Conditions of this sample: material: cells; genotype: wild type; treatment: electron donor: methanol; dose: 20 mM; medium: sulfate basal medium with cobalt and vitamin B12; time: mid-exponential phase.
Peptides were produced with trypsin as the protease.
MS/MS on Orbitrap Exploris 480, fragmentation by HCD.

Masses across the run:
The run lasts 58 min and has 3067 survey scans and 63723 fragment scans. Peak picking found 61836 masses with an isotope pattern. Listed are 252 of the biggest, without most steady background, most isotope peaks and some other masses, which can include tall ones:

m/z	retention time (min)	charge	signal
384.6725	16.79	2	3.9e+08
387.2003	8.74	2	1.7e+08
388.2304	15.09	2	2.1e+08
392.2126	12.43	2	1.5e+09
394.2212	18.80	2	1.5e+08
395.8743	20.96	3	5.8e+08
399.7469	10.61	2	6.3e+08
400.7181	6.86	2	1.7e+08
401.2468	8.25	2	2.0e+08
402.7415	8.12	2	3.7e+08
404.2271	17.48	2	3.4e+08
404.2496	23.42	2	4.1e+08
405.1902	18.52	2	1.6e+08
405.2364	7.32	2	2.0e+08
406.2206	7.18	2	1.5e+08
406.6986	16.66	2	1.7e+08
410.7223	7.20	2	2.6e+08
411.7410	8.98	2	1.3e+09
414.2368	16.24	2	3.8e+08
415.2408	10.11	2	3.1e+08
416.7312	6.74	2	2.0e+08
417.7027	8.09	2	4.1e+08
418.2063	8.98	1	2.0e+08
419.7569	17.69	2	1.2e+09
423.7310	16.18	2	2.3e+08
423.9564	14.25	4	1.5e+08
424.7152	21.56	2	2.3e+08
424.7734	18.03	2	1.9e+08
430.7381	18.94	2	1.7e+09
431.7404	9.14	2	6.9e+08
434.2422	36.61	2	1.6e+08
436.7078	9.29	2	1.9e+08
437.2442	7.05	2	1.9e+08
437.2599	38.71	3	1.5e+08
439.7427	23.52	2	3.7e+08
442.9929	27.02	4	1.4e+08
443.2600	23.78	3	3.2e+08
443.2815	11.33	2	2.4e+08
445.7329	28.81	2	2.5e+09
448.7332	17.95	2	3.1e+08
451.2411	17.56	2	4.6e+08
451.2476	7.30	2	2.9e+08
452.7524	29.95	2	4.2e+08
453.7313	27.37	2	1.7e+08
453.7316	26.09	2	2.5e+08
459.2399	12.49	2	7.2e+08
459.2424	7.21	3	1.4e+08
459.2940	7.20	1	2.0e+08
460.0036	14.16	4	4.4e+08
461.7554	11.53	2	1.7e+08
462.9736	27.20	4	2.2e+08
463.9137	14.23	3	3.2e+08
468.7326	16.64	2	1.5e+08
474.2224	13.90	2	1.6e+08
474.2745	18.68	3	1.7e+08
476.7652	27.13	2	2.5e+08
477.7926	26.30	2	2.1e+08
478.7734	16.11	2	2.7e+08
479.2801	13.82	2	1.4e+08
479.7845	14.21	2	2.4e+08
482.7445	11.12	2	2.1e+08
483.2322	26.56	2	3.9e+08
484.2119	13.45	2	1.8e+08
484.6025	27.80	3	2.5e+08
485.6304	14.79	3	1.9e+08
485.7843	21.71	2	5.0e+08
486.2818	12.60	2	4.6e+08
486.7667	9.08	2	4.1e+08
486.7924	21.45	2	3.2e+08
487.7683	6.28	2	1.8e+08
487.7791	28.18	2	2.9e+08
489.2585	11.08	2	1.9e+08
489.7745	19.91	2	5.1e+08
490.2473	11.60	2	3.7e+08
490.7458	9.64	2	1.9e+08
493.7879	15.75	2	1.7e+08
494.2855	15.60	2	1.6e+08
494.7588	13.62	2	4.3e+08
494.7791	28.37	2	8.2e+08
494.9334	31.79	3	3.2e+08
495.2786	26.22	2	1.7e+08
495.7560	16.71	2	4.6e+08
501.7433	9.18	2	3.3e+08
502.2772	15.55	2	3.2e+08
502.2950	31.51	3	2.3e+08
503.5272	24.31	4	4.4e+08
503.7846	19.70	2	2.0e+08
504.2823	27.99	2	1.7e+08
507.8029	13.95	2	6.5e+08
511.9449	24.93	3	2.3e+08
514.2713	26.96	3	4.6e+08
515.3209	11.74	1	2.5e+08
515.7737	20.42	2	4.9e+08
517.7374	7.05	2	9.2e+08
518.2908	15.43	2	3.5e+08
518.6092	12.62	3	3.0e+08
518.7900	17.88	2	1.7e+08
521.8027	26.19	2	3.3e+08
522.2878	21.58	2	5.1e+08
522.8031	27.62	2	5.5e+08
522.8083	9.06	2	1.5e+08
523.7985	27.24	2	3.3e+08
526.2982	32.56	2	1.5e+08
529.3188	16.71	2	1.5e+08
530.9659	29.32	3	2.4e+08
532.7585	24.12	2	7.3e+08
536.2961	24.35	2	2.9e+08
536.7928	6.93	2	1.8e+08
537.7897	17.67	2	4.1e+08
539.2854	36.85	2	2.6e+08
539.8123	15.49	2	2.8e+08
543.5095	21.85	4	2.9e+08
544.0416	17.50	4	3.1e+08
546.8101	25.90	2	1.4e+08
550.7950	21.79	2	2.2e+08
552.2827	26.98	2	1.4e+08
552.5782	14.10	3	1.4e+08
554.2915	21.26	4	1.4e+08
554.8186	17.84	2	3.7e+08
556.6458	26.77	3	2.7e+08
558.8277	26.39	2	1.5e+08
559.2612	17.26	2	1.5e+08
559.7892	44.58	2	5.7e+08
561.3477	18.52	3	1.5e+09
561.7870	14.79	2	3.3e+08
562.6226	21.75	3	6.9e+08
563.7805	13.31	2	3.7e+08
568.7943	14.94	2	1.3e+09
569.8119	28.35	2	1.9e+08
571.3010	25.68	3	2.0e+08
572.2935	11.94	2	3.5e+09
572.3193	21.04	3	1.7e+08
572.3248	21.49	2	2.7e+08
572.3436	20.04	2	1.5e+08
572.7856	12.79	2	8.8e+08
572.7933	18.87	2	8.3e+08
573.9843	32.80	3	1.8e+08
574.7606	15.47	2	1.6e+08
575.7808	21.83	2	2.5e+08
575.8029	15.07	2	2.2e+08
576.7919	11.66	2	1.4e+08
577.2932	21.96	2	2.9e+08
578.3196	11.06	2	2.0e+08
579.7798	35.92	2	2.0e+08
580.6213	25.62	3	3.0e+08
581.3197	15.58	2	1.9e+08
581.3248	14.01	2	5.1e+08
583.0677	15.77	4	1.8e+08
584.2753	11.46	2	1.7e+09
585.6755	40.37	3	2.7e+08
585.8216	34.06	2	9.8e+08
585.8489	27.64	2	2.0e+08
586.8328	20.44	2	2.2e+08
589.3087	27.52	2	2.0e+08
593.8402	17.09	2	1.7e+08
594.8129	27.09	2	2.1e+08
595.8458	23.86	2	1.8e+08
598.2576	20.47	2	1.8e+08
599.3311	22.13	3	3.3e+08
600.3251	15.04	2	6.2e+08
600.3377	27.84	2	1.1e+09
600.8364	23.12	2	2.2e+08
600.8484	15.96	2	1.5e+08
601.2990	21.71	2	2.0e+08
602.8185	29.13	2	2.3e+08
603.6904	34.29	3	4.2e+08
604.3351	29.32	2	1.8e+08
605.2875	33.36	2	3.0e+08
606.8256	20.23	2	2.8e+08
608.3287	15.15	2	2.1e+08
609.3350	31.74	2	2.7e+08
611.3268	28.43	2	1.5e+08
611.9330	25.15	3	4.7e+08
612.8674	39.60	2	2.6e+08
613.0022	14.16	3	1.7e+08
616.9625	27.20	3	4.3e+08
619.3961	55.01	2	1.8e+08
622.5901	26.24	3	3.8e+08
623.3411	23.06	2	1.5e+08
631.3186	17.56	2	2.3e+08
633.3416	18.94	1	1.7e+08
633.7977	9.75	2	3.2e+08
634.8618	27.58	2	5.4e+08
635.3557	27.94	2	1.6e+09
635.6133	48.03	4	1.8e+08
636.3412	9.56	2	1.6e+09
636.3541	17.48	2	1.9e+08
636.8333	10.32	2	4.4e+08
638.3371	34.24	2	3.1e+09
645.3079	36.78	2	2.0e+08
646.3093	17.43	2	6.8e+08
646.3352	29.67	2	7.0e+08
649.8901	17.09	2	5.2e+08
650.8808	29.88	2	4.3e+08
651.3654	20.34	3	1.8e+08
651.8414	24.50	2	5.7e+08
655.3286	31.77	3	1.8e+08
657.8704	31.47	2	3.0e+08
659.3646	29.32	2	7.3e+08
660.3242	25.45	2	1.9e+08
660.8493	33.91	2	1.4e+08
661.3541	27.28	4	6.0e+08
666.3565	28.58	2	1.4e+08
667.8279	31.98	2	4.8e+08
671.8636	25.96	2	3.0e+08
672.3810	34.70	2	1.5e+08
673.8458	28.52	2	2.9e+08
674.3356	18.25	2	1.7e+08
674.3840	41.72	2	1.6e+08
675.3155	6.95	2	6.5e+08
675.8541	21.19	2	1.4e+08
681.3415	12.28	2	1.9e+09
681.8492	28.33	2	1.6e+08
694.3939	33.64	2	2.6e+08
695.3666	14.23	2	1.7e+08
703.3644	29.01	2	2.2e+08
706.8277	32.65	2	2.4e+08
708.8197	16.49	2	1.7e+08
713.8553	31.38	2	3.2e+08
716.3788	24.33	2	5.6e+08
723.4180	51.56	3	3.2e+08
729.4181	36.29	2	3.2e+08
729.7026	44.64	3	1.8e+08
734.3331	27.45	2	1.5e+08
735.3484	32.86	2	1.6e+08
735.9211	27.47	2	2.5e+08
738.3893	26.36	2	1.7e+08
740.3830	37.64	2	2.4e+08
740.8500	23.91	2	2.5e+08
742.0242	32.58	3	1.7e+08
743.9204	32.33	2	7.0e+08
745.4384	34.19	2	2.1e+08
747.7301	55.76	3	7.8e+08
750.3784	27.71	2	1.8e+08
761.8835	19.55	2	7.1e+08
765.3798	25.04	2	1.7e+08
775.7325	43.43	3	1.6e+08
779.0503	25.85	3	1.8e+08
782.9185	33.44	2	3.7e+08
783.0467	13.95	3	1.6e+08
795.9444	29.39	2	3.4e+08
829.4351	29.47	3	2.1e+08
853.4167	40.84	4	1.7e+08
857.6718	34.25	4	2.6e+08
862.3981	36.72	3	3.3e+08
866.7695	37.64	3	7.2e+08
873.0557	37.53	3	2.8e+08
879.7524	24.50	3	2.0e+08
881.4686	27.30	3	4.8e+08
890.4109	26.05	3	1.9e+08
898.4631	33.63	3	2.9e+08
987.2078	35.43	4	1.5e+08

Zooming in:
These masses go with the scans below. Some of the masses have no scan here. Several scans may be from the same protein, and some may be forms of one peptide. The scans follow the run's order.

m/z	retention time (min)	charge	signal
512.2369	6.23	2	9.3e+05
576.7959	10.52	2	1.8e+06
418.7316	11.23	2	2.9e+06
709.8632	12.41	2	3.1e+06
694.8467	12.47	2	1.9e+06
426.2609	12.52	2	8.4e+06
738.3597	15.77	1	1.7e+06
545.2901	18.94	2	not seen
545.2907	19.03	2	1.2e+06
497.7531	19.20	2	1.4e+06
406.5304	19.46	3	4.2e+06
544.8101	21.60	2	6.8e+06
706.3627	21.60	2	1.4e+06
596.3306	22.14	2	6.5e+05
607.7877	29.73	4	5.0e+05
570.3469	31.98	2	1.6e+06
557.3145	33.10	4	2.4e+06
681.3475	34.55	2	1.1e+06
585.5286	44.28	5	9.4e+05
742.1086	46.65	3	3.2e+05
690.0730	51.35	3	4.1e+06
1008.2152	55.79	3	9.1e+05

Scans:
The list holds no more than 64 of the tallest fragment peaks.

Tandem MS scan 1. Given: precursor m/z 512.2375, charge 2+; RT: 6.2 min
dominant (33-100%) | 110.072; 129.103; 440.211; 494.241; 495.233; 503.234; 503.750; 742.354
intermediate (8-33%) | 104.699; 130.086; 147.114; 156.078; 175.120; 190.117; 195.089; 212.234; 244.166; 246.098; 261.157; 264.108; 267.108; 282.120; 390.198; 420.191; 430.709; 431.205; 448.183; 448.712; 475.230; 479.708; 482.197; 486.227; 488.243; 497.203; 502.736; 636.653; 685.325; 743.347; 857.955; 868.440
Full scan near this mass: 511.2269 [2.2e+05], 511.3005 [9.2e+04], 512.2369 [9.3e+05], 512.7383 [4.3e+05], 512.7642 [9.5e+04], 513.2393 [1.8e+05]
Ion assignments: none made
Proposed peptide: unknown

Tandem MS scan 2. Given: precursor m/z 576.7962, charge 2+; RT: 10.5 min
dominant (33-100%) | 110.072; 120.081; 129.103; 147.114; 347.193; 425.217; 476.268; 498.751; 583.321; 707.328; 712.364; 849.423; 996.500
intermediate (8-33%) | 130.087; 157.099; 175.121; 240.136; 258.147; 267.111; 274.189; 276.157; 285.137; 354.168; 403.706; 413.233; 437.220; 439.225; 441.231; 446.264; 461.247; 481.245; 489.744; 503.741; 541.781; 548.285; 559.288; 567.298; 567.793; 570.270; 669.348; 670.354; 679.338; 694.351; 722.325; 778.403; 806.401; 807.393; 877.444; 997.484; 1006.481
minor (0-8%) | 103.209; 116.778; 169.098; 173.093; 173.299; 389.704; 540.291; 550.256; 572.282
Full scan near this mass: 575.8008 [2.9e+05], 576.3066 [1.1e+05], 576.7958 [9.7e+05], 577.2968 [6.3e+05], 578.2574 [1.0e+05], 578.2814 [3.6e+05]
Ion assignments: y1+ +K at 147.114, y2+ +E at 276.157, y3+ +A at 347.193, y4+ +V at 446.264, y5+ +H at 583.321, y6+ +E at 712.364, y7+ +H at 849.423, y7++ at 425.217, y8+ +F at 996.500, y8++ at 498.751, y9++ +V at 548.285, b2+ +GV at 157.099, b4+ +FH at 441.231, b5+ +E at 570.270, b6+ +H at 707.328, b6++ at 354.168, b7+ +V at 806.401, b7++ at 403.706, b8+ +A at 877.444, b8++ at 439.225, b9+ +E at 1006.481, b9++ at 503.741, y1-NH3+ at 130.087, y2-H2O+ at 258.147, y6-H2O+ at 694.351, y8-H2O++ at 489.744, a2+ at 129.103, a4+ at 413.233, a6+ at 679.338, a7+ at 778.403, prec-H2O++ at 567.793, internal HE at 267.111, internal FH at 285.137, internal EHVA at 437.220, immonium H at 110.072, immonium F at 120.081
Proposed peptide: GVFHEHVAEK
Confidence: high
From: Phosphodiesterase (C3Y92_16880, A0A4P6HPW8, Solidesulfovibrio carbinolicus)

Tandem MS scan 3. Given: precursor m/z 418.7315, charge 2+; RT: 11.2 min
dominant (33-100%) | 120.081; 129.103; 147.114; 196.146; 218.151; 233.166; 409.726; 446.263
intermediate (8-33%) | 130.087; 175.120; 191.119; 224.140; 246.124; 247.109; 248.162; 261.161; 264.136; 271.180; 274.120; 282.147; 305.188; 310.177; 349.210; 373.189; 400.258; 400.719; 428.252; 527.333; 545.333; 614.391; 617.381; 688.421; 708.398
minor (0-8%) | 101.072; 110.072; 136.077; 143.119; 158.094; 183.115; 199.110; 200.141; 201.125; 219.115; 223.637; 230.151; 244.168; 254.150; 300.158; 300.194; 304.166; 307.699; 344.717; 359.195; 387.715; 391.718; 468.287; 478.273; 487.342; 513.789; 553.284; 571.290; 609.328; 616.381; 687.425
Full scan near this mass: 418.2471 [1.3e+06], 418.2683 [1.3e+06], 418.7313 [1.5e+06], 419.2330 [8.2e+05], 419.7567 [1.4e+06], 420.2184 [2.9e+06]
Ion assignments: y1+ +K at 147.114, y2+ +T at 248.162, y3+ +T at 349.210, y4+ +P at 446.263, y4++ at 223.637, y5+ +V at 545.333, y6+ +Y at 708.398, y1-H2O+ at 129.103, y1-NH3+ at 130.087, y2-H2O+ at 230.151, y4-H2O+ at 428.252, b2-H2O+ at 274.120, b3-H2O+ at 373.189, b5-H2O+ at 571.290, a1+ at 101.072, a2+ at 264.136, prec-H2O++ at 409.726, internal PT at 199.110, internal PTT-H2O at 282.147, internal PTT at 300.158, immonium Y at 136.077
Proposed peptide: QYVPTTK
Confidence: high
From: Cytochrome B (C3Y92_05100, A0A4V0YQK8, Solidesulfovibrio carbinolicus)

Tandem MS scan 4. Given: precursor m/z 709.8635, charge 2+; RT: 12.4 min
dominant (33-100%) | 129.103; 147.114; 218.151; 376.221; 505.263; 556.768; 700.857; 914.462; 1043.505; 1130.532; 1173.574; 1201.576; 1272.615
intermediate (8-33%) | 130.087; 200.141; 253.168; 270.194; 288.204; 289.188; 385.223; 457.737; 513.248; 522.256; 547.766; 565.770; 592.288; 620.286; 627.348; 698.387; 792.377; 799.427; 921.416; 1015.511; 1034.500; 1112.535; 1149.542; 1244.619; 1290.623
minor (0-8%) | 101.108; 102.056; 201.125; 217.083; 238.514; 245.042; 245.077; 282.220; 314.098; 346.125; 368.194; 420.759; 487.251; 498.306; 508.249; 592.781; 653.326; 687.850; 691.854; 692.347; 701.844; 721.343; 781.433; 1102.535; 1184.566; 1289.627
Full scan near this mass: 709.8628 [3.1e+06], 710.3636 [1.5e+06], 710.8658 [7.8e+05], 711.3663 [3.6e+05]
Ion assignments: y1+ +K at 147.114, y2+ +A at 218.151, y3+ +A at 289.188, y4+ +S at 376.221, y5+ +E at 505.263, y6+ +D at 620.286, y7+ +T at 721.343, y8+ +A at 792.377, y9+ +E at 921.416, y10+ +I at 1034.500, y11+ +D at 1149.542, y12++ +R at 653.326, b2+ +IR at 270.194, b3+ +D at 385.223, b4+ +I at 498.306, b5+ +E at 627.348, b6+ +A at 698.387, b7+ +T at 799.427, b8+ +D at 914.462, b8++ at 457.737, b9+ +E at 1043.505, b9++ at 522.256, b10+ +S at 1130.532, b10++ at 565.770, b11+ +A at 1201.576, b12+ +A at 1272.615, y1-H2O+ at 129.103, y1-NH3+ at 130.087, y2-H2O+ at 200.141, y2-NH3+ at 201.125, y5-H2O+ at 487.251, b2-NH3+ at 253.168, b3-NH3+ at 368.194, b7-H2O+ at 781.433, b9-H2O++ at 513.248, b10-H2O+ at 1112.535, b10-H2O++ at 556.768, b11-H2O++ at 592.288, b11-NH3++ at 592.781, a9+ at 1015.511, a11+ at 1173.574, a12+ at 1244.619, prec-H2O++ at 700.857, internal TD at 217.083, internal DE at 245.077, internal TDE at 346.125, immonium K at 101.108, immonium E at 102.056
Proposed peptide: IRDIEATDESAAK
Confidence: high
From: Phosphohydrolase (C3Y92_14415, A0A4P6HQD4, Solidesulfovibrio carbinolicus)

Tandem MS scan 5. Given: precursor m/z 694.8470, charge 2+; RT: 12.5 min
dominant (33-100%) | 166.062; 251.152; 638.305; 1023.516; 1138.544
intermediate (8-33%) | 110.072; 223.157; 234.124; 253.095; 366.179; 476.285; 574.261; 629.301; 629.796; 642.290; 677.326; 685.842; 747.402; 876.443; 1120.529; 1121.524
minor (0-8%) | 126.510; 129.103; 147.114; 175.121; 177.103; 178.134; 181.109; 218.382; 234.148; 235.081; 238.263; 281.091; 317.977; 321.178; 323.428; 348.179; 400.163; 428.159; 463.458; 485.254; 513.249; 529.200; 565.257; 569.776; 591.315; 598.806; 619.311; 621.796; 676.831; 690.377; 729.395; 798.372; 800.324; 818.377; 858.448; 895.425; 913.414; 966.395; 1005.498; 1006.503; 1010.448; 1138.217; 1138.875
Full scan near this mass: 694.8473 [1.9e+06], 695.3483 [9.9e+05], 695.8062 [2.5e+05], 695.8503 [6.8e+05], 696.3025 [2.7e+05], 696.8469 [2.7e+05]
Ion assignments: none made
Proposed peptide: unknown

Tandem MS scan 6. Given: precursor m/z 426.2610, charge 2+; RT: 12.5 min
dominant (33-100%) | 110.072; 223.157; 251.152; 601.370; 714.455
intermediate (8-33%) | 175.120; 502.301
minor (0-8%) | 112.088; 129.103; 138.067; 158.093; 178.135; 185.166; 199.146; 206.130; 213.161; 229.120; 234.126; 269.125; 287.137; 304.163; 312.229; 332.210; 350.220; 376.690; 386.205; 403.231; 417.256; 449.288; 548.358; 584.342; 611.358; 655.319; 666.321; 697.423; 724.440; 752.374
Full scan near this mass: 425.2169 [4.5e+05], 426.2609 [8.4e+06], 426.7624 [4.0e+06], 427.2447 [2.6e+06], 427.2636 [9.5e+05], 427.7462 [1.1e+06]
Ion assignments: y1+ +R at 175.120, y2+ +E at 304.163, y3+ +V at 403.231, y4+ +V at 502.301, y5+ +V at 601.370, y6+ +L at 714.455, b2+ +HL at 251.152, b3+ +V at 350.220, b4+ +V at 449.288, b5+ +V at 548.358, y1-NH3+ at 158.093, y2-NH3+ at 287.137, y3-NH3+ at 386.205, y5-NH3+ at 584.342, y6-NH3+ at 697.423, b3-H2O+ at 332.210, a2+ at 223.157, prec-H2O++ at 417.256, internal LV-CO at 185.166, internal VV at 199.146, internal LV at 213.161, internal VE at 229.120, internal LVV at 312.229, immonium H at 110.072, immonium R-NH3 at 112.088
Proposed peptide: HLVVVER
Confidence: high
From: Phosphohydrolase (C3Y92_14415, A0A4P6HQD4, Solidesulfovibrio carbinolicus)

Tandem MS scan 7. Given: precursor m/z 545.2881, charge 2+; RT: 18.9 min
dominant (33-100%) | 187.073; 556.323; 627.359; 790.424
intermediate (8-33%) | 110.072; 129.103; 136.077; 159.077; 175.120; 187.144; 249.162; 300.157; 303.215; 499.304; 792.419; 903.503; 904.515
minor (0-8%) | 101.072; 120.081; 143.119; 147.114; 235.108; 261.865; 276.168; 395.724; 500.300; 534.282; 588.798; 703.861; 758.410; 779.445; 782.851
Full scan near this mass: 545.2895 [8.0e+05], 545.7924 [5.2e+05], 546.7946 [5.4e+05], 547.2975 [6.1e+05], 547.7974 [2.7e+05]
Ion assignments: y1+ +R at 175.120, y4+ +PQV at 499.304, y5+ +G at 556.323, y6+ +A at 627.359, y7+ +Y at 790.424, y8+ +I at 903.503, b2+ +GE at 187.073, b3+ +I at 300.157, a2+ at 159.077, internal YA at 235.108, immonium Q at 101.072, immonium Y at 136.077
Proposed peptide: GEIYAGPQVR
Confidence: fairly high
From: Phosphodiesterase (C3Y92_16880, A0A4P6HPW8, Solidesulfovibrio carbinolicus)

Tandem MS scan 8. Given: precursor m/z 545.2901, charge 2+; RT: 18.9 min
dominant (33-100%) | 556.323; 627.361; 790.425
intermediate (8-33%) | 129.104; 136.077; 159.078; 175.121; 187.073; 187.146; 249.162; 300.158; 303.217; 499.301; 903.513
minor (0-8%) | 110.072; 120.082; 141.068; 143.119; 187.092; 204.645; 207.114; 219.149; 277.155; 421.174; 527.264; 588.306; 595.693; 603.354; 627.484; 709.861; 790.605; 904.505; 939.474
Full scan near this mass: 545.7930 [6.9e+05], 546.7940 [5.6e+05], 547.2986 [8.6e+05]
The same precursor as scan 7 and at about the same time. Recurring here: scan 7's b2+, b3+, y1+, y4+, y5+, y6+, y7+ and y8+.
Ion assignments: y1+ +R at 175.121, y4+ +PQV at 499.301, y5+ +G at 556.323, y6+ +A at 627.361, y7+ +Y at 790.425, y8+ +I at 903.513, b2+ +GE at 187.073, b3+ +I at 300.158, a2+ at 159.078, internal IY-CO at 249.162, internal IY at 277.155, immonium Y at 136.077
Proposed peptide: GEIYAGPQVR
Confidence: high
From: Phosphodiesterase (C3Y92_16880, A0A4P6HPW8, Solidesulfovibrio carbinolicus)

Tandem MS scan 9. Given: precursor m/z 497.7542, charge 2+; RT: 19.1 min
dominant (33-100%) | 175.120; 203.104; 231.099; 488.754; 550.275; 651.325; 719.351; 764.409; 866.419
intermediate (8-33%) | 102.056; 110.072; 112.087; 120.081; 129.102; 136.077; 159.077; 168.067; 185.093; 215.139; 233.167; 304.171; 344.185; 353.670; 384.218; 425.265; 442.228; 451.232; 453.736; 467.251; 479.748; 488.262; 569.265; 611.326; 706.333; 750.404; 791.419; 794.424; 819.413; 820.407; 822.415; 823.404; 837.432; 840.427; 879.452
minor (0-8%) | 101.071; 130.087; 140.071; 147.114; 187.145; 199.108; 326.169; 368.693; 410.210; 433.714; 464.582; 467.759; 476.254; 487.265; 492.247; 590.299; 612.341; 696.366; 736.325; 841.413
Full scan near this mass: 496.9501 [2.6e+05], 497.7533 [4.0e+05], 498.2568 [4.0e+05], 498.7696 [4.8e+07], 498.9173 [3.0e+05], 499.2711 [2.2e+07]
Ion assignments: y1+ +R at 175.120, y5+ at 550.275, y6+ +T at 651.325, y6++ at 326.169, y7+ +L at 764.409, b2+ +TE at 231.099, b3+ +L at 344.185, a2+ at 203.104, prec-H2O++ at 488.754, internal TG at 159.077, internal LT-CO at 187.145, internal LT at 215.139, immonium E at 102.056, immonium R-NH3 at 112.087, immonium F at 120.081
Proposed peptide: TELTGNFGR
Confidence: fairly high
From: Phosphodiesterase (C3Y92_16880, A0A4P6HPW8, Solidesulfovibrio carbinolicus)

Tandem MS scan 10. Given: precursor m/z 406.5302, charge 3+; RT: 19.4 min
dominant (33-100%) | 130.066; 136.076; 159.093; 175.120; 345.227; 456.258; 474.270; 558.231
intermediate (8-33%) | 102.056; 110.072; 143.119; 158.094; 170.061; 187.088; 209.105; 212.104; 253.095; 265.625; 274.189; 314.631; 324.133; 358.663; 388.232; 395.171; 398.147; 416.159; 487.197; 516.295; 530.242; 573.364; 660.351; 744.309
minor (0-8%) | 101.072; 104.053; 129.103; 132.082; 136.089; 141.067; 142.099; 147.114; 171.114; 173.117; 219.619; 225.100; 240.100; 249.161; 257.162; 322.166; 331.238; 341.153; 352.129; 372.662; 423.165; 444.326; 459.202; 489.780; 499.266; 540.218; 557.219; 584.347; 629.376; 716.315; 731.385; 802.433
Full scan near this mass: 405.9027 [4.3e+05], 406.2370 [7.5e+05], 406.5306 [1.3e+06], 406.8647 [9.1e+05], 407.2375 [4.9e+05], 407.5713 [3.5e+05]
Ion assignments: y1+ +R at 175.120, y2+ +V at 274.189, y3+ +A at 345.227, y3++ at 173.117, y4+ +E at 474.270, y5+ +W at 660.351, y6+ +A at 731.385, y7+ +A at 802.433, b3+ +YDH at 416.159, b4+ +A at 487.197, b5+ +A at 558.231, b6+ +W at 744.309, b6++ at 372.662, y1-NH3+ at 158.094, y2-NH3+ at 257.162, y4-H2O+ at 456.258, y5-NH3++ at 322.166, b3-H2O+ at 398.147, b5-H2O+ at 540.218, a4+ at 459.202, a5+ at 530.242, a6+ at 716.315, internal AV-CO at 143.119, internal AV at 171.114, internal HA at 209.105, internal DH-CO at 225.100, internal DH at 253.095, internal DHA at 324.133, internal DHAA at 395.171, immonium E at 102.056, immonium H at 110.072, immonium Y at 136.076, immonium W at 159.093
Proposed peptide: YDHAAWEAVR
Confidence: high
From: Phosphohydrolase (C3Y92_14415, A0A4P6HQD4, Solidesulfovibrio carbinolicus)

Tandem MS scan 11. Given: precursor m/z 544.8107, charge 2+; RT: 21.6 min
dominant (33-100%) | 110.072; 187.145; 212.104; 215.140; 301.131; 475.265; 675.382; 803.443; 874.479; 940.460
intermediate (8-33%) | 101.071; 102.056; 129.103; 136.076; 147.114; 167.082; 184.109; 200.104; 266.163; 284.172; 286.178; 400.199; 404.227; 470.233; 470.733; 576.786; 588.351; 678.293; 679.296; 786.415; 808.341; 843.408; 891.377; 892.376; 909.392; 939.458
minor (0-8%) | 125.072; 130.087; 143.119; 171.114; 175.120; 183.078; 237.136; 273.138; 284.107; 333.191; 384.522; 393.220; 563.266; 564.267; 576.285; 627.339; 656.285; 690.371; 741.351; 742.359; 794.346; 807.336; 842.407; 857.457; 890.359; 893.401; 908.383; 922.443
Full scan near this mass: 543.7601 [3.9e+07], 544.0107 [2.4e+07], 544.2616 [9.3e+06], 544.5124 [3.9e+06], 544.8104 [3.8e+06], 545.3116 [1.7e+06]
Ion assignments: y1+ +R at 175.120, y3+ +TG at 333.191, y4+ +A at 404.227, y5+ +A at 475.265, y6+ +L at 588.351, y7+ +S at 675.382, y8+ +Q at 803.443, y9+ +A at 874.479, b2+ +TL at 215.140, b3+ +A at 286.178, y8-NH3+ at 786.415, y8-H2O++ at 393.220, y9-NH3+ at 857.457, a2+ at 187.145, internal AQ at 200.104, immonium Q at 101.071
Proposed peptide: TLAQSLAATGR
Confidence: high
From: Phosphodiesterase (C3Y92_16880, A0A4P6HPW8, Solidesulfovibrio carbinolicus)
Looks chimeric with: YHVYDETIPNPTDENVHK, charge 4, m/z 543.51; its peaks: y1+ at 147.114, y2+ at 284.172, b2+ at 301.131, b3+ at 400.199, b4+ at 563.266, b5+ at 678.293, b6+ at 807.336, y7+ at 842.407, b7+ at 908.383, y8+ at 939.458

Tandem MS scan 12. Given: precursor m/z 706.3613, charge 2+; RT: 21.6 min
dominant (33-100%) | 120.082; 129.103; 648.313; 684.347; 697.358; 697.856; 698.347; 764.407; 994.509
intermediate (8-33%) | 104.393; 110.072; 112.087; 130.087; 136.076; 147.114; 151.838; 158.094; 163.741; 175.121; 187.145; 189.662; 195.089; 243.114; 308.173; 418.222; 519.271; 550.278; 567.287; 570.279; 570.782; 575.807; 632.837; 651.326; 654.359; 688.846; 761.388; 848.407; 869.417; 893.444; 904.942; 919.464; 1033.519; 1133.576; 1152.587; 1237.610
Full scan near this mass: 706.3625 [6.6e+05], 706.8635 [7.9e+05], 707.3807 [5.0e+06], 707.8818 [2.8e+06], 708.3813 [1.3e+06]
Against scan 9, the neutral mass is about 417.21 Da heavier. The peaks in common include scan 9's y1+, y5+, y6+ and y7+. Shifted by that mass: that scan's b2+ to 648.313 (b5+ here), b3+ to 761.388 (b6+ here).
Ion assignments: y1+ +R at 175.121, y5+ at 550.278, y6+ +T at 651.326, y7+ +L at 764.407, y8+ +E at 893.444, y9+ +T at 994.509, y10++ +R at 575.807, y11++ +N at 632.837, b3+ +FNR at 418.222, b4+ +T at 519.271, b5+ +E at 648.313, b6+ +L at 761.388, b8+ +TG at 919.464, b9+ +N at 1033.519, b11+ +FG at 1237.610, y1-NH3+ at 158.094, y10-NH3+ at 1133.576, y10-NH3++ at 567.287, prec-H2O++ at 697.358, prec-NH3++ at 697.856, immonium R-NH3 at 112.087, immonium F at 120.082
Proposed peptide: FNRTELTGNFGR
Confidence: high
From: Phosphodiesterase (C3Y92_16880, A0A4P6HPW8, Solidesulfovibrio carbinolicus)

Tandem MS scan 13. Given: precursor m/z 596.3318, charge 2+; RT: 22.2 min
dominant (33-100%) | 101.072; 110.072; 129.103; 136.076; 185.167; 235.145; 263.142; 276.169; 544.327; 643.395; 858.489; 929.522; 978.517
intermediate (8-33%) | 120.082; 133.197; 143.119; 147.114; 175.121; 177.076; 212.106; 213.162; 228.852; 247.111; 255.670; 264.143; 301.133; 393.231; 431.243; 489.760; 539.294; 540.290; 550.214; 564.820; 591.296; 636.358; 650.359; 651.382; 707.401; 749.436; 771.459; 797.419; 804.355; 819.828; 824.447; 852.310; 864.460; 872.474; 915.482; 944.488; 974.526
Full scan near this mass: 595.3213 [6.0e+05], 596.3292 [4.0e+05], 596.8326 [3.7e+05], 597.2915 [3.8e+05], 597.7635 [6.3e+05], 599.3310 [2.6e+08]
Ion assignments: y1+ +R at 175.121, y4+ +ANA at 431.243, y5+ +L at 544.327, y6+ +V at 643.395, y7+ +Q at 771.459, y8+ +S at 858.489, y9+ +A at 929.522, b2+ +VY at 263.142, a2+ at 235.145, immonium Q at 101.072, immonium Y at 136.076
Proposed peptide: VYASQVLANAR
Confidence: high
From: Serine hydroxymethyltransferase (glyA, A0A4P6HI79, Solidesulfovibrio carbinolicus)

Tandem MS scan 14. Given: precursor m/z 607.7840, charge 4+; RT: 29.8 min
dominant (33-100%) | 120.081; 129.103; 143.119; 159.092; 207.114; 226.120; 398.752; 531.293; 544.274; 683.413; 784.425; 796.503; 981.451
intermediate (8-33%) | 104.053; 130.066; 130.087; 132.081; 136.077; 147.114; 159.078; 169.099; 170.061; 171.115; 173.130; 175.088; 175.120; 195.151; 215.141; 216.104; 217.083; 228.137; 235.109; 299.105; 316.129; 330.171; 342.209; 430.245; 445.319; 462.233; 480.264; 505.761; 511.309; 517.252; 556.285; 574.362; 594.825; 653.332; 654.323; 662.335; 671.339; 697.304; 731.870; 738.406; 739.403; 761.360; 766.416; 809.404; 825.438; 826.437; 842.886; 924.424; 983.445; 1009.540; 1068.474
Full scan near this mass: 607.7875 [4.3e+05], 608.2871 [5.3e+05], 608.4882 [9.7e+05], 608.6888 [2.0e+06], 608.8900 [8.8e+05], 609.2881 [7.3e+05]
Ion assignments: none made
Proposed peptide: no confident match

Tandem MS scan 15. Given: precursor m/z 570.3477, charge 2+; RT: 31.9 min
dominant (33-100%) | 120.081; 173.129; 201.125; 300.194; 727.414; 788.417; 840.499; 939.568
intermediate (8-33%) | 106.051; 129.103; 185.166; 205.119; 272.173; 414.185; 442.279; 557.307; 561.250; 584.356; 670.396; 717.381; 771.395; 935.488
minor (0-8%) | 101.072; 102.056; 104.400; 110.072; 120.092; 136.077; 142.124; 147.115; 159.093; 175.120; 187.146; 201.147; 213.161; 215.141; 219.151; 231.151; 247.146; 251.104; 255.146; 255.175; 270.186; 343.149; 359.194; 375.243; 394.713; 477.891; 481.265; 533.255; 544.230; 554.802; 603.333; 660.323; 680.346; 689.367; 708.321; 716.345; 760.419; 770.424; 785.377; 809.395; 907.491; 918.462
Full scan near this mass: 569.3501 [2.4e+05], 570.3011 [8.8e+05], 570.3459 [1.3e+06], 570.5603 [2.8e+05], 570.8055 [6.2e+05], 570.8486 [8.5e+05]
Ion assignments: y1+ +R at 175.120, y2+ +P at 272.173, y4+ +GL at 442.279, y5+ +D at 557.307, y6+ +L at 670.396, y7+ +G at 727.414, y8+ +L at 840.499, y9+ +V at 939.568, b2+ +TV at 201.125, b3+ +V at 300.194, y2-NH3+ at 255.146, a2+ at 173.129, internal VL-CO at 185.166, internal VL at 213.161
Proposed peptide: TVVLGLDGLPR
Confidence: high
From: Phosphodiesterase (C3Y92_16880, A0A4P6HPW8, Solidesulfovibrio carbinolicus)

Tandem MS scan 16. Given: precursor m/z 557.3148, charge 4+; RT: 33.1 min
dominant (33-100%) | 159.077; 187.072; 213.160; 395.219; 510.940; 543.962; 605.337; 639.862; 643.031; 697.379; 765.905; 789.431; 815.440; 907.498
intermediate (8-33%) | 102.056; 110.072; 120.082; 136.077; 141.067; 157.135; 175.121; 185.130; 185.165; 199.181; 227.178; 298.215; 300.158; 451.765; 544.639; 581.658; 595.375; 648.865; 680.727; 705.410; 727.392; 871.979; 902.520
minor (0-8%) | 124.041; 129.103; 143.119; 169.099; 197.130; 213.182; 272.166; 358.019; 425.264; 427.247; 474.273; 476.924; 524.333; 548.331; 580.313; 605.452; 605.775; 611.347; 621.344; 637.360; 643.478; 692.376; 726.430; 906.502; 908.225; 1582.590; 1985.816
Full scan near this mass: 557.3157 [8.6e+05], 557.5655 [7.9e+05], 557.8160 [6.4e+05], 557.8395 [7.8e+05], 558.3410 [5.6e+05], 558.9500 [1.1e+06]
Ion assignments: y1+ +R at 175.121, y3+ +HL at 425.264, y4+ +V at 524.333, y5+ +A at 595.375, y10++ at 611.347, y11++ +G at 639.862, y12++ +D at 697.379, y13++ +H at 765.905, y13+++ at 510.940, y14++ +V at 815.440, y14+++ at 543.962, y15++ +I at 871.979, y15+++ at 581.658, y16++ +A at 907.498, y16+++ at 605.337, y17+++ +L at 643.031, y18+++ +L at 680.727, b2+ +GE at 187.072, b3+ +L at 300.158, b12-NH3++ at 621.344, a2+ at 159.077, internal LA-CO at 157.135, internal LA at 185.130, internal LL-CO at 199.181, internal LL at 227.178, internal LLA at 298.215, immonium E at 102.056, immonium H at 110.072
Proposed peptide: GELLAIVHDGRPLMEAVHLR
Confidence: high
From: Phosphodiesterase (C3Y92_16880, A0A4P6HPW8, Solidesulfovibrio carbinolicus)
Looks chimeric with: VIIPAFAVER, charge 2, m/z 557.84; its peaks: b2+ at 213.160, y4+ at 474.273, y6+ at 692.376, y7+ at 789.431, y8+ at 902.520

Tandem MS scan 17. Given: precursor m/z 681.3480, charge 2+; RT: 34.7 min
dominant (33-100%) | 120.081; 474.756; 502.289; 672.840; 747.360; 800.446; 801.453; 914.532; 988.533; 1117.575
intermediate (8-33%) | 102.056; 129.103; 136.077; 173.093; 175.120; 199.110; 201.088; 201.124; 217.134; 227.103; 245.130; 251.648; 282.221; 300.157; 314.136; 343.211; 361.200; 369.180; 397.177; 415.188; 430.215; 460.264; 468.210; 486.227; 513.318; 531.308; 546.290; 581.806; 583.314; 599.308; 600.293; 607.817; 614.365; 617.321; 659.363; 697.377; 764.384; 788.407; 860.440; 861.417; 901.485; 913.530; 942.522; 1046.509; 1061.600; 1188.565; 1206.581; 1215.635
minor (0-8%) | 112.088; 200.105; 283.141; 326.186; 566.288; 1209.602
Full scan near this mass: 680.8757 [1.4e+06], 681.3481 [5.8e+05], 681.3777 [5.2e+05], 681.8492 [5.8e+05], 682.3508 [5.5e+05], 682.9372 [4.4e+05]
Ion assignments: y1+ +R at 175.120, y2+ +W at 361.200, y3+ +V at 460.264, y4+ +A at 531.308, y5+ +Q at 659.363, y6+ +E at 788.407, y7+ +L at 901.485, y8+ +S at 988.533, y9+ +E at 1117.575, y10++ +P at 607.817, b2+ +FP at 245.130, y10-NH3++ at 599.308, a2+ at 217.134, prec-NH3++ at 672.840, internal PES at 314.136, immonium E at 102.056, immonium R-NH3 at 112.088, immonium F at 120.081
Proposed peptide: FPESLEQAVWR
Confidence: high
From: Phosphohydrolase (C3Y92_14415, A0A4P6HQD4, Solidesulfovibrio carbinolicus)
Looks chimeric with: GAATFIWTAVPAR, charge 2, m/z 680.88; its peaks: b3+ at 200.105, y3+ at 343.211, y5+ at 513.318, y6+ at 614.365, y7+ at 800.446, y8+ at 913.530

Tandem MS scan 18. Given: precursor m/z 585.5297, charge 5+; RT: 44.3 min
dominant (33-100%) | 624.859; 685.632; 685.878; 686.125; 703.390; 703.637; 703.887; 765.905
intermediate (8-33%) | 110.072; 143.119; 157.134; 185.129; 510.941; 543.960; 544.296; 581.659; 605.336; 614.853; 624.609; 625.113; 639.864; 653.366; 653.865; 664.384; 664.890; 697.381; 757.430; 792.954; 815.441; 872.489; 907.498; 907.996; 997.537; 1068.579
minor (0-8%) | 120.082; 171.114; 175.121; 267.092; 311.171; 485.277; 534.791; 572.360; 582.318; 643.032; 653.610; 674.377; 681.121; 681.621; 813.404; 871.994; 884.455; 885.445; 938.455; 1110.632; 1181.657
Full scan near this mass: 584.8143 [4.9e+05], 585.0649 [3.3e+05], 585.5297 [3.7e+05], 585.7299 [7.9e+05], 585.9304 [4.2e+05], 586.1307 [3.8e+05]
Against scan 16, this peptide measures about 697.38 Da heavier. Shared peaks include scan 16's y13+++, y14++, y14+++, y15++, y15+++, y16++, y16+++ and y17+++. Moved by the same mass: scan 16's b2+ to 884.455 (b8+ here), b3+ to 997.537 (b9+ here).
Ion assignments: y1+ +R at 175.121, y11++ at 639.864, y12++ +D at 697.381, y13++ +H at 765.905, y13+++ at 510.941, y14++ +V at 815.441, y14+++ at 543.960, y15++ +I at 871.994, y15+++ at 581.659, y16++ +A at 907.498, y16+++ at 605.336, y17+++ +L at 643.032, b2+ +LA at 185.129, b8+ at 884.455, b9+ +L at 997.537, b10+ +L at 1110.632, b11+ +A at 1181.657, b14-NH3++ at 757.430, a2+ at 157.134, immonium H at 110.072, y14+++ isotope at 544.296, y16++ isotope at 907.996
Proposed peptide: LAEDLRGELLAIVHDGRPLMEAVHLR
Confidence: fairly high
From: Phosphodiesterase (C3Y92_16880, A0A4P6HPW8, Solidesulfovibrio carbinolicus)

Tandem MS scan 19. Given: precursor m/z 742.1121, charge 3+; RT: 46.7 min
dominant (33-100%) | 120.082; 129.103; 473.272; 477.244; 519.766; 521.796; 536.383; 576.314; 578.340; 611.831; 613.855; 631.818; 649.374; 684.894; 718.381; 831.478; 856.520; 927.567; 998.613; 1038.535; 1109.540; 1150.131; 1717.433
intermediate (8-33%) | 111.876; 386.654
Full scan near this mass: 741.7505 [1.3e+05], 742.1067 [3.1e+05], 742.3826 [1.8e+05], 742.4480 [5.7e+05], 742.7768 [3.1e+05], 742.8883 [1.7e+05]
Ion assignments: y8+ at 856.520, y9+ +A at 927.567, y10+ +A at 998.613, b9++ at 473.272, b10++ +P at 521.796, b11++ +L at 578.340, b12++ +A at 613.855, b13++ +A at 649.374, b14++ +A at 684.894
Proposed peptide: RLAHLPADAPLAAALAELALAR
Confidence: fairly high
From: Phosphohydrolase (C3Y92_14415, A0A4P6HQD4, Solidesulfovibrio carbinolicus)

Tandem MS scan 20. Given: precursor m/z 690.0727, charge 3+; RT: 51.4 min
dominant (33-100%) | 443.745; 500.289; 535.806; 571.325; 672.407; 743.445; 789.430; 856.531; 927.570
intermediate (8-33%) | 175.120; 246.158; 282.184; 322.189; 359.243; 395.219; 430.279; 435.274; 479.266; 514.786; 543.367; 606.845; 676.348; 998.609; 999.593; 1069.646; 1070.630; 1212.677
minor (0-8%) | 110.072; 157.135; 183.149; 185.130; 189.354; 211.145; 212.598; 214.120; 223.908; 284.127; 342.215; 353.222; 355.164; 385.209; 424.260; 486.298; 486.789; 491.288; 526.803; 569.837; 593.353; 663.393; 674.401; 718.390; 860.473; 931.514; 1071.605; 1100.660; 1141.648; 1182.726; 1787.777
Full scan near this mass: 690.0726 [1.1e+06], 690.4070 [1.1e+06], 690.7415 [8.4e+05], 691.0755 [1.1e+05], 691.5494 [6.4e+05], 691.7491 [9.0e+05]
Relative to scan 19, this peptide measures about 156.12 Da lighter. The peaks in common include scan 19's y8+, y9+ and y10+. Moved by the same mass, divided by the ion's charge: scan 19's b9++ to 395.219 (b8++ here), b10++ to 443.745 (b9++ here), b11++ to 500.289 (b10++ here), b12++ to 535.806 (b11++ here), b13++ to 571.325 (b12++ here).
Ion assignments: y1+ +R at 175.120, y2+ +A at 246.158, y3+ +L at 359.243, y4+ +A at 430.279, y5+ +L at 543.367, y6+ +E at 672.407, y7+ +A at 743.445, y8+ +L at 856.531, y9+ +A at 927.570, y10+ +A at 998.609, y11+ +A at 1069.646, y12+ +L at 1182.726, b2+ +LA at 185.130, b3+ +H at 322.189, b4+ +L at 435.274, b7+ +PAD at 718.390, b8+ +A at 789.430, b8++ at 395.219, b9++ +P at 443.745, b10++ +L at 500.289, b11++ +A at 535.806, b12+ +A at 1141.648, b12++ at 571.325, b13+ +A at 1212.677, b13++ at 606.845, b14++ +L at 663.393, y3-NH3+ at 342.215, b10-H2O++ at 491.288, b11-H2O++ at 526.803, a2+ at 157.135, internal LP-CO at 183.149, internal LP at 211.145, internal AAA at 214.120, internal LPA at 282.184, internal PAD at 284.127, internal APLA at 353.222, internal PADA at 355.164, internal ALAE at 385.209, internal PLAAA at 424.260, immonium H at 110.072
Proposed peptide: LAHLPADAPLAAALAELALAR
Confidence: high
From: Phosphohydrolase (C3Y92_14415, A0A4P6HQD4, Solidesulfovibrio carbinolicus)

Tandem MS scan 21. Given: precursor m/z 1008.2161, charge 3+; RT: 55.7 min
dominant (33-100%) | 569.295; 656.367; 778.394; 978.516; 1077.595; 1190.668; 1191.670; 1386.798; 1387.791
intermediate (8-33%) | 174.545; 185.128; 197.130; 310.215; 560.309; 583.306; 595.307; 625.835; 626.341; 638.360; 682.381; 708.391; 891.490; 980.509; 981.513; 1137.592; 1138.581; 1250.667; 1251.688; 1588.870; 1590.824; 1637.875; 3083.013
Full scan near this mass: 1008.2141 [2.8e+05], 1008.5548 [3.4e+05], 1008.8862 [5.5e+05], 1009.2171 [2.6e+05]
Ion assignments: y6+ at 778.394, y7+ +L at 891.490, y8+ +S at 978.516, y9+ +V at 1077.595, y10+ +L at 1190.668, y12+ +PV at 1386.798, y14+ +SD at 1588.870, b6+ at 656.367, b11+ at 1137.592, b11++ at 569.295, b12+ +I at 1250.667, b12++ at 625.835, b13++ +L at 682.381, b6-H2O+ at 638.360, internal AI at 185.128, internal PV at 197.130, internal PVL at 310.215, b12++ isotope at 626.341, y10+ isotope at 1191.670, y12+ isotope at 1387.791
Proposed peptide: EGIDKIPSPEAILASDPVLVSLPEVFMR
Confidence: fairly high
From: Phosphohydrolase (C3Y92_14415, A0A4P6HQD4, Solidesulfovibrio carbinolicus)

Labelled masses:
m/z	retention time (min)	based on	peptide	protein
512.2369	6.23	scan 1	no label	-
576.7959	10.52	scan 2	GVFHEHVAEK	Phosphodiesterase (A0A4P6HPW8)
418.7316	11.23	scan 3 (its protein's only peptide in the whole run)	QYVPTTK	Cytochrome B (A0A4V0YQK8) (rests on one peptide)
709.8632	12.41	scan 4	IRDIEATDESAAK	Phosphohydrolase (A0A4P6HQD4)
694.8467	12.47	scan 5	no label	-
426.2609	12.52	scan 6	HLVVVER	Phosphohydrolase (A0A4P6HQD4)
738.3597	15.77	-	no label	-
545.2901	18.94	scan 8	GEIYAGPQVR	Phosphodiesterase (A0A4P6HPW8)
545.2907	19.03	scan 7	GEIYAGPQVR	Phosphodiesterase (A0A4P6HPW8)
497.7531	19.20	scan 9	TELTGNFGR	Phosphodiesterase (A0A4P6HPW8)
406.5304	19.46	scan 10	YDHAAWEAVR	Phosphohydrolase (A0A4P6HQD4)
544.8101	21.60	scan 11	TLAQSLAATGR	Phosphodiesterase (A0A4P6HPW8)
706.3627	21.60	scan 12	FNRTELTGNFGR	Phosphodiesterase (A0A4P6HPW8)
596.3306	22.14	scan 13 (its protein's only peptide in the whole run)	VYASQVLANAR	glyA (rests on one peptide)
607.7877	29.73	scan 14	no label	-
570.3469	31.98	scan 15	TVVLGLDGLPR	Phosphodiesterase (A0A4P6HPW8)
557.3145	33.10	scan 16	GELLAIVHDGRPLMEAVHLR	Phosphodiesterase (A0A4P6HPW8)
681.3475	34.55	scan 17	FPESLEQAVWR	Phosphohydrolase (A0A4P6HQD4)
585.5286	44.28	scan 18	LAEDLRGELLAIVHDGRPLMEAVHLR	Phosphodiesterase (A0A4P6HPW8)
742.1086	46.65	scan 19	RLAHLPADAPLAAALAELALAR	Phosphohydrolase (A0A4P6HQD4)
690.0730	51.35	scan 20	LAHLPADAPLAAALAELALAR	Phosphohydrolase (A0A4P6HQD4)
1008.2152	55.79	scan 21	EGIDKIPSPEAILASDPVLVSLPEVFMR	Phosphohydrolase (A0A4P6HQD4)

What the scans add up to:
- Scans 2, 7, 8, 9, 11, 12, 15, 16 and 18: 8 peptides of Phosphodiesterase (C3Y92_16880, A0A4P6HPW8, Solidesulfovibrio carbinolicus). These scans cover residues 8-29, 318-363 and 382-393 of its 441 residues.
- Scans 4, 6, 10, 17, 19, 20 and 21: 7 peptides of Phosphohydrolase (C3Y92_14415, A0A4P6HQD4, Solidesulfovibrio carbinolicus). These scans cover residues 35-47, 67-88, 106-133, 288-294, 314-324 and 363-372 of its 397 residues.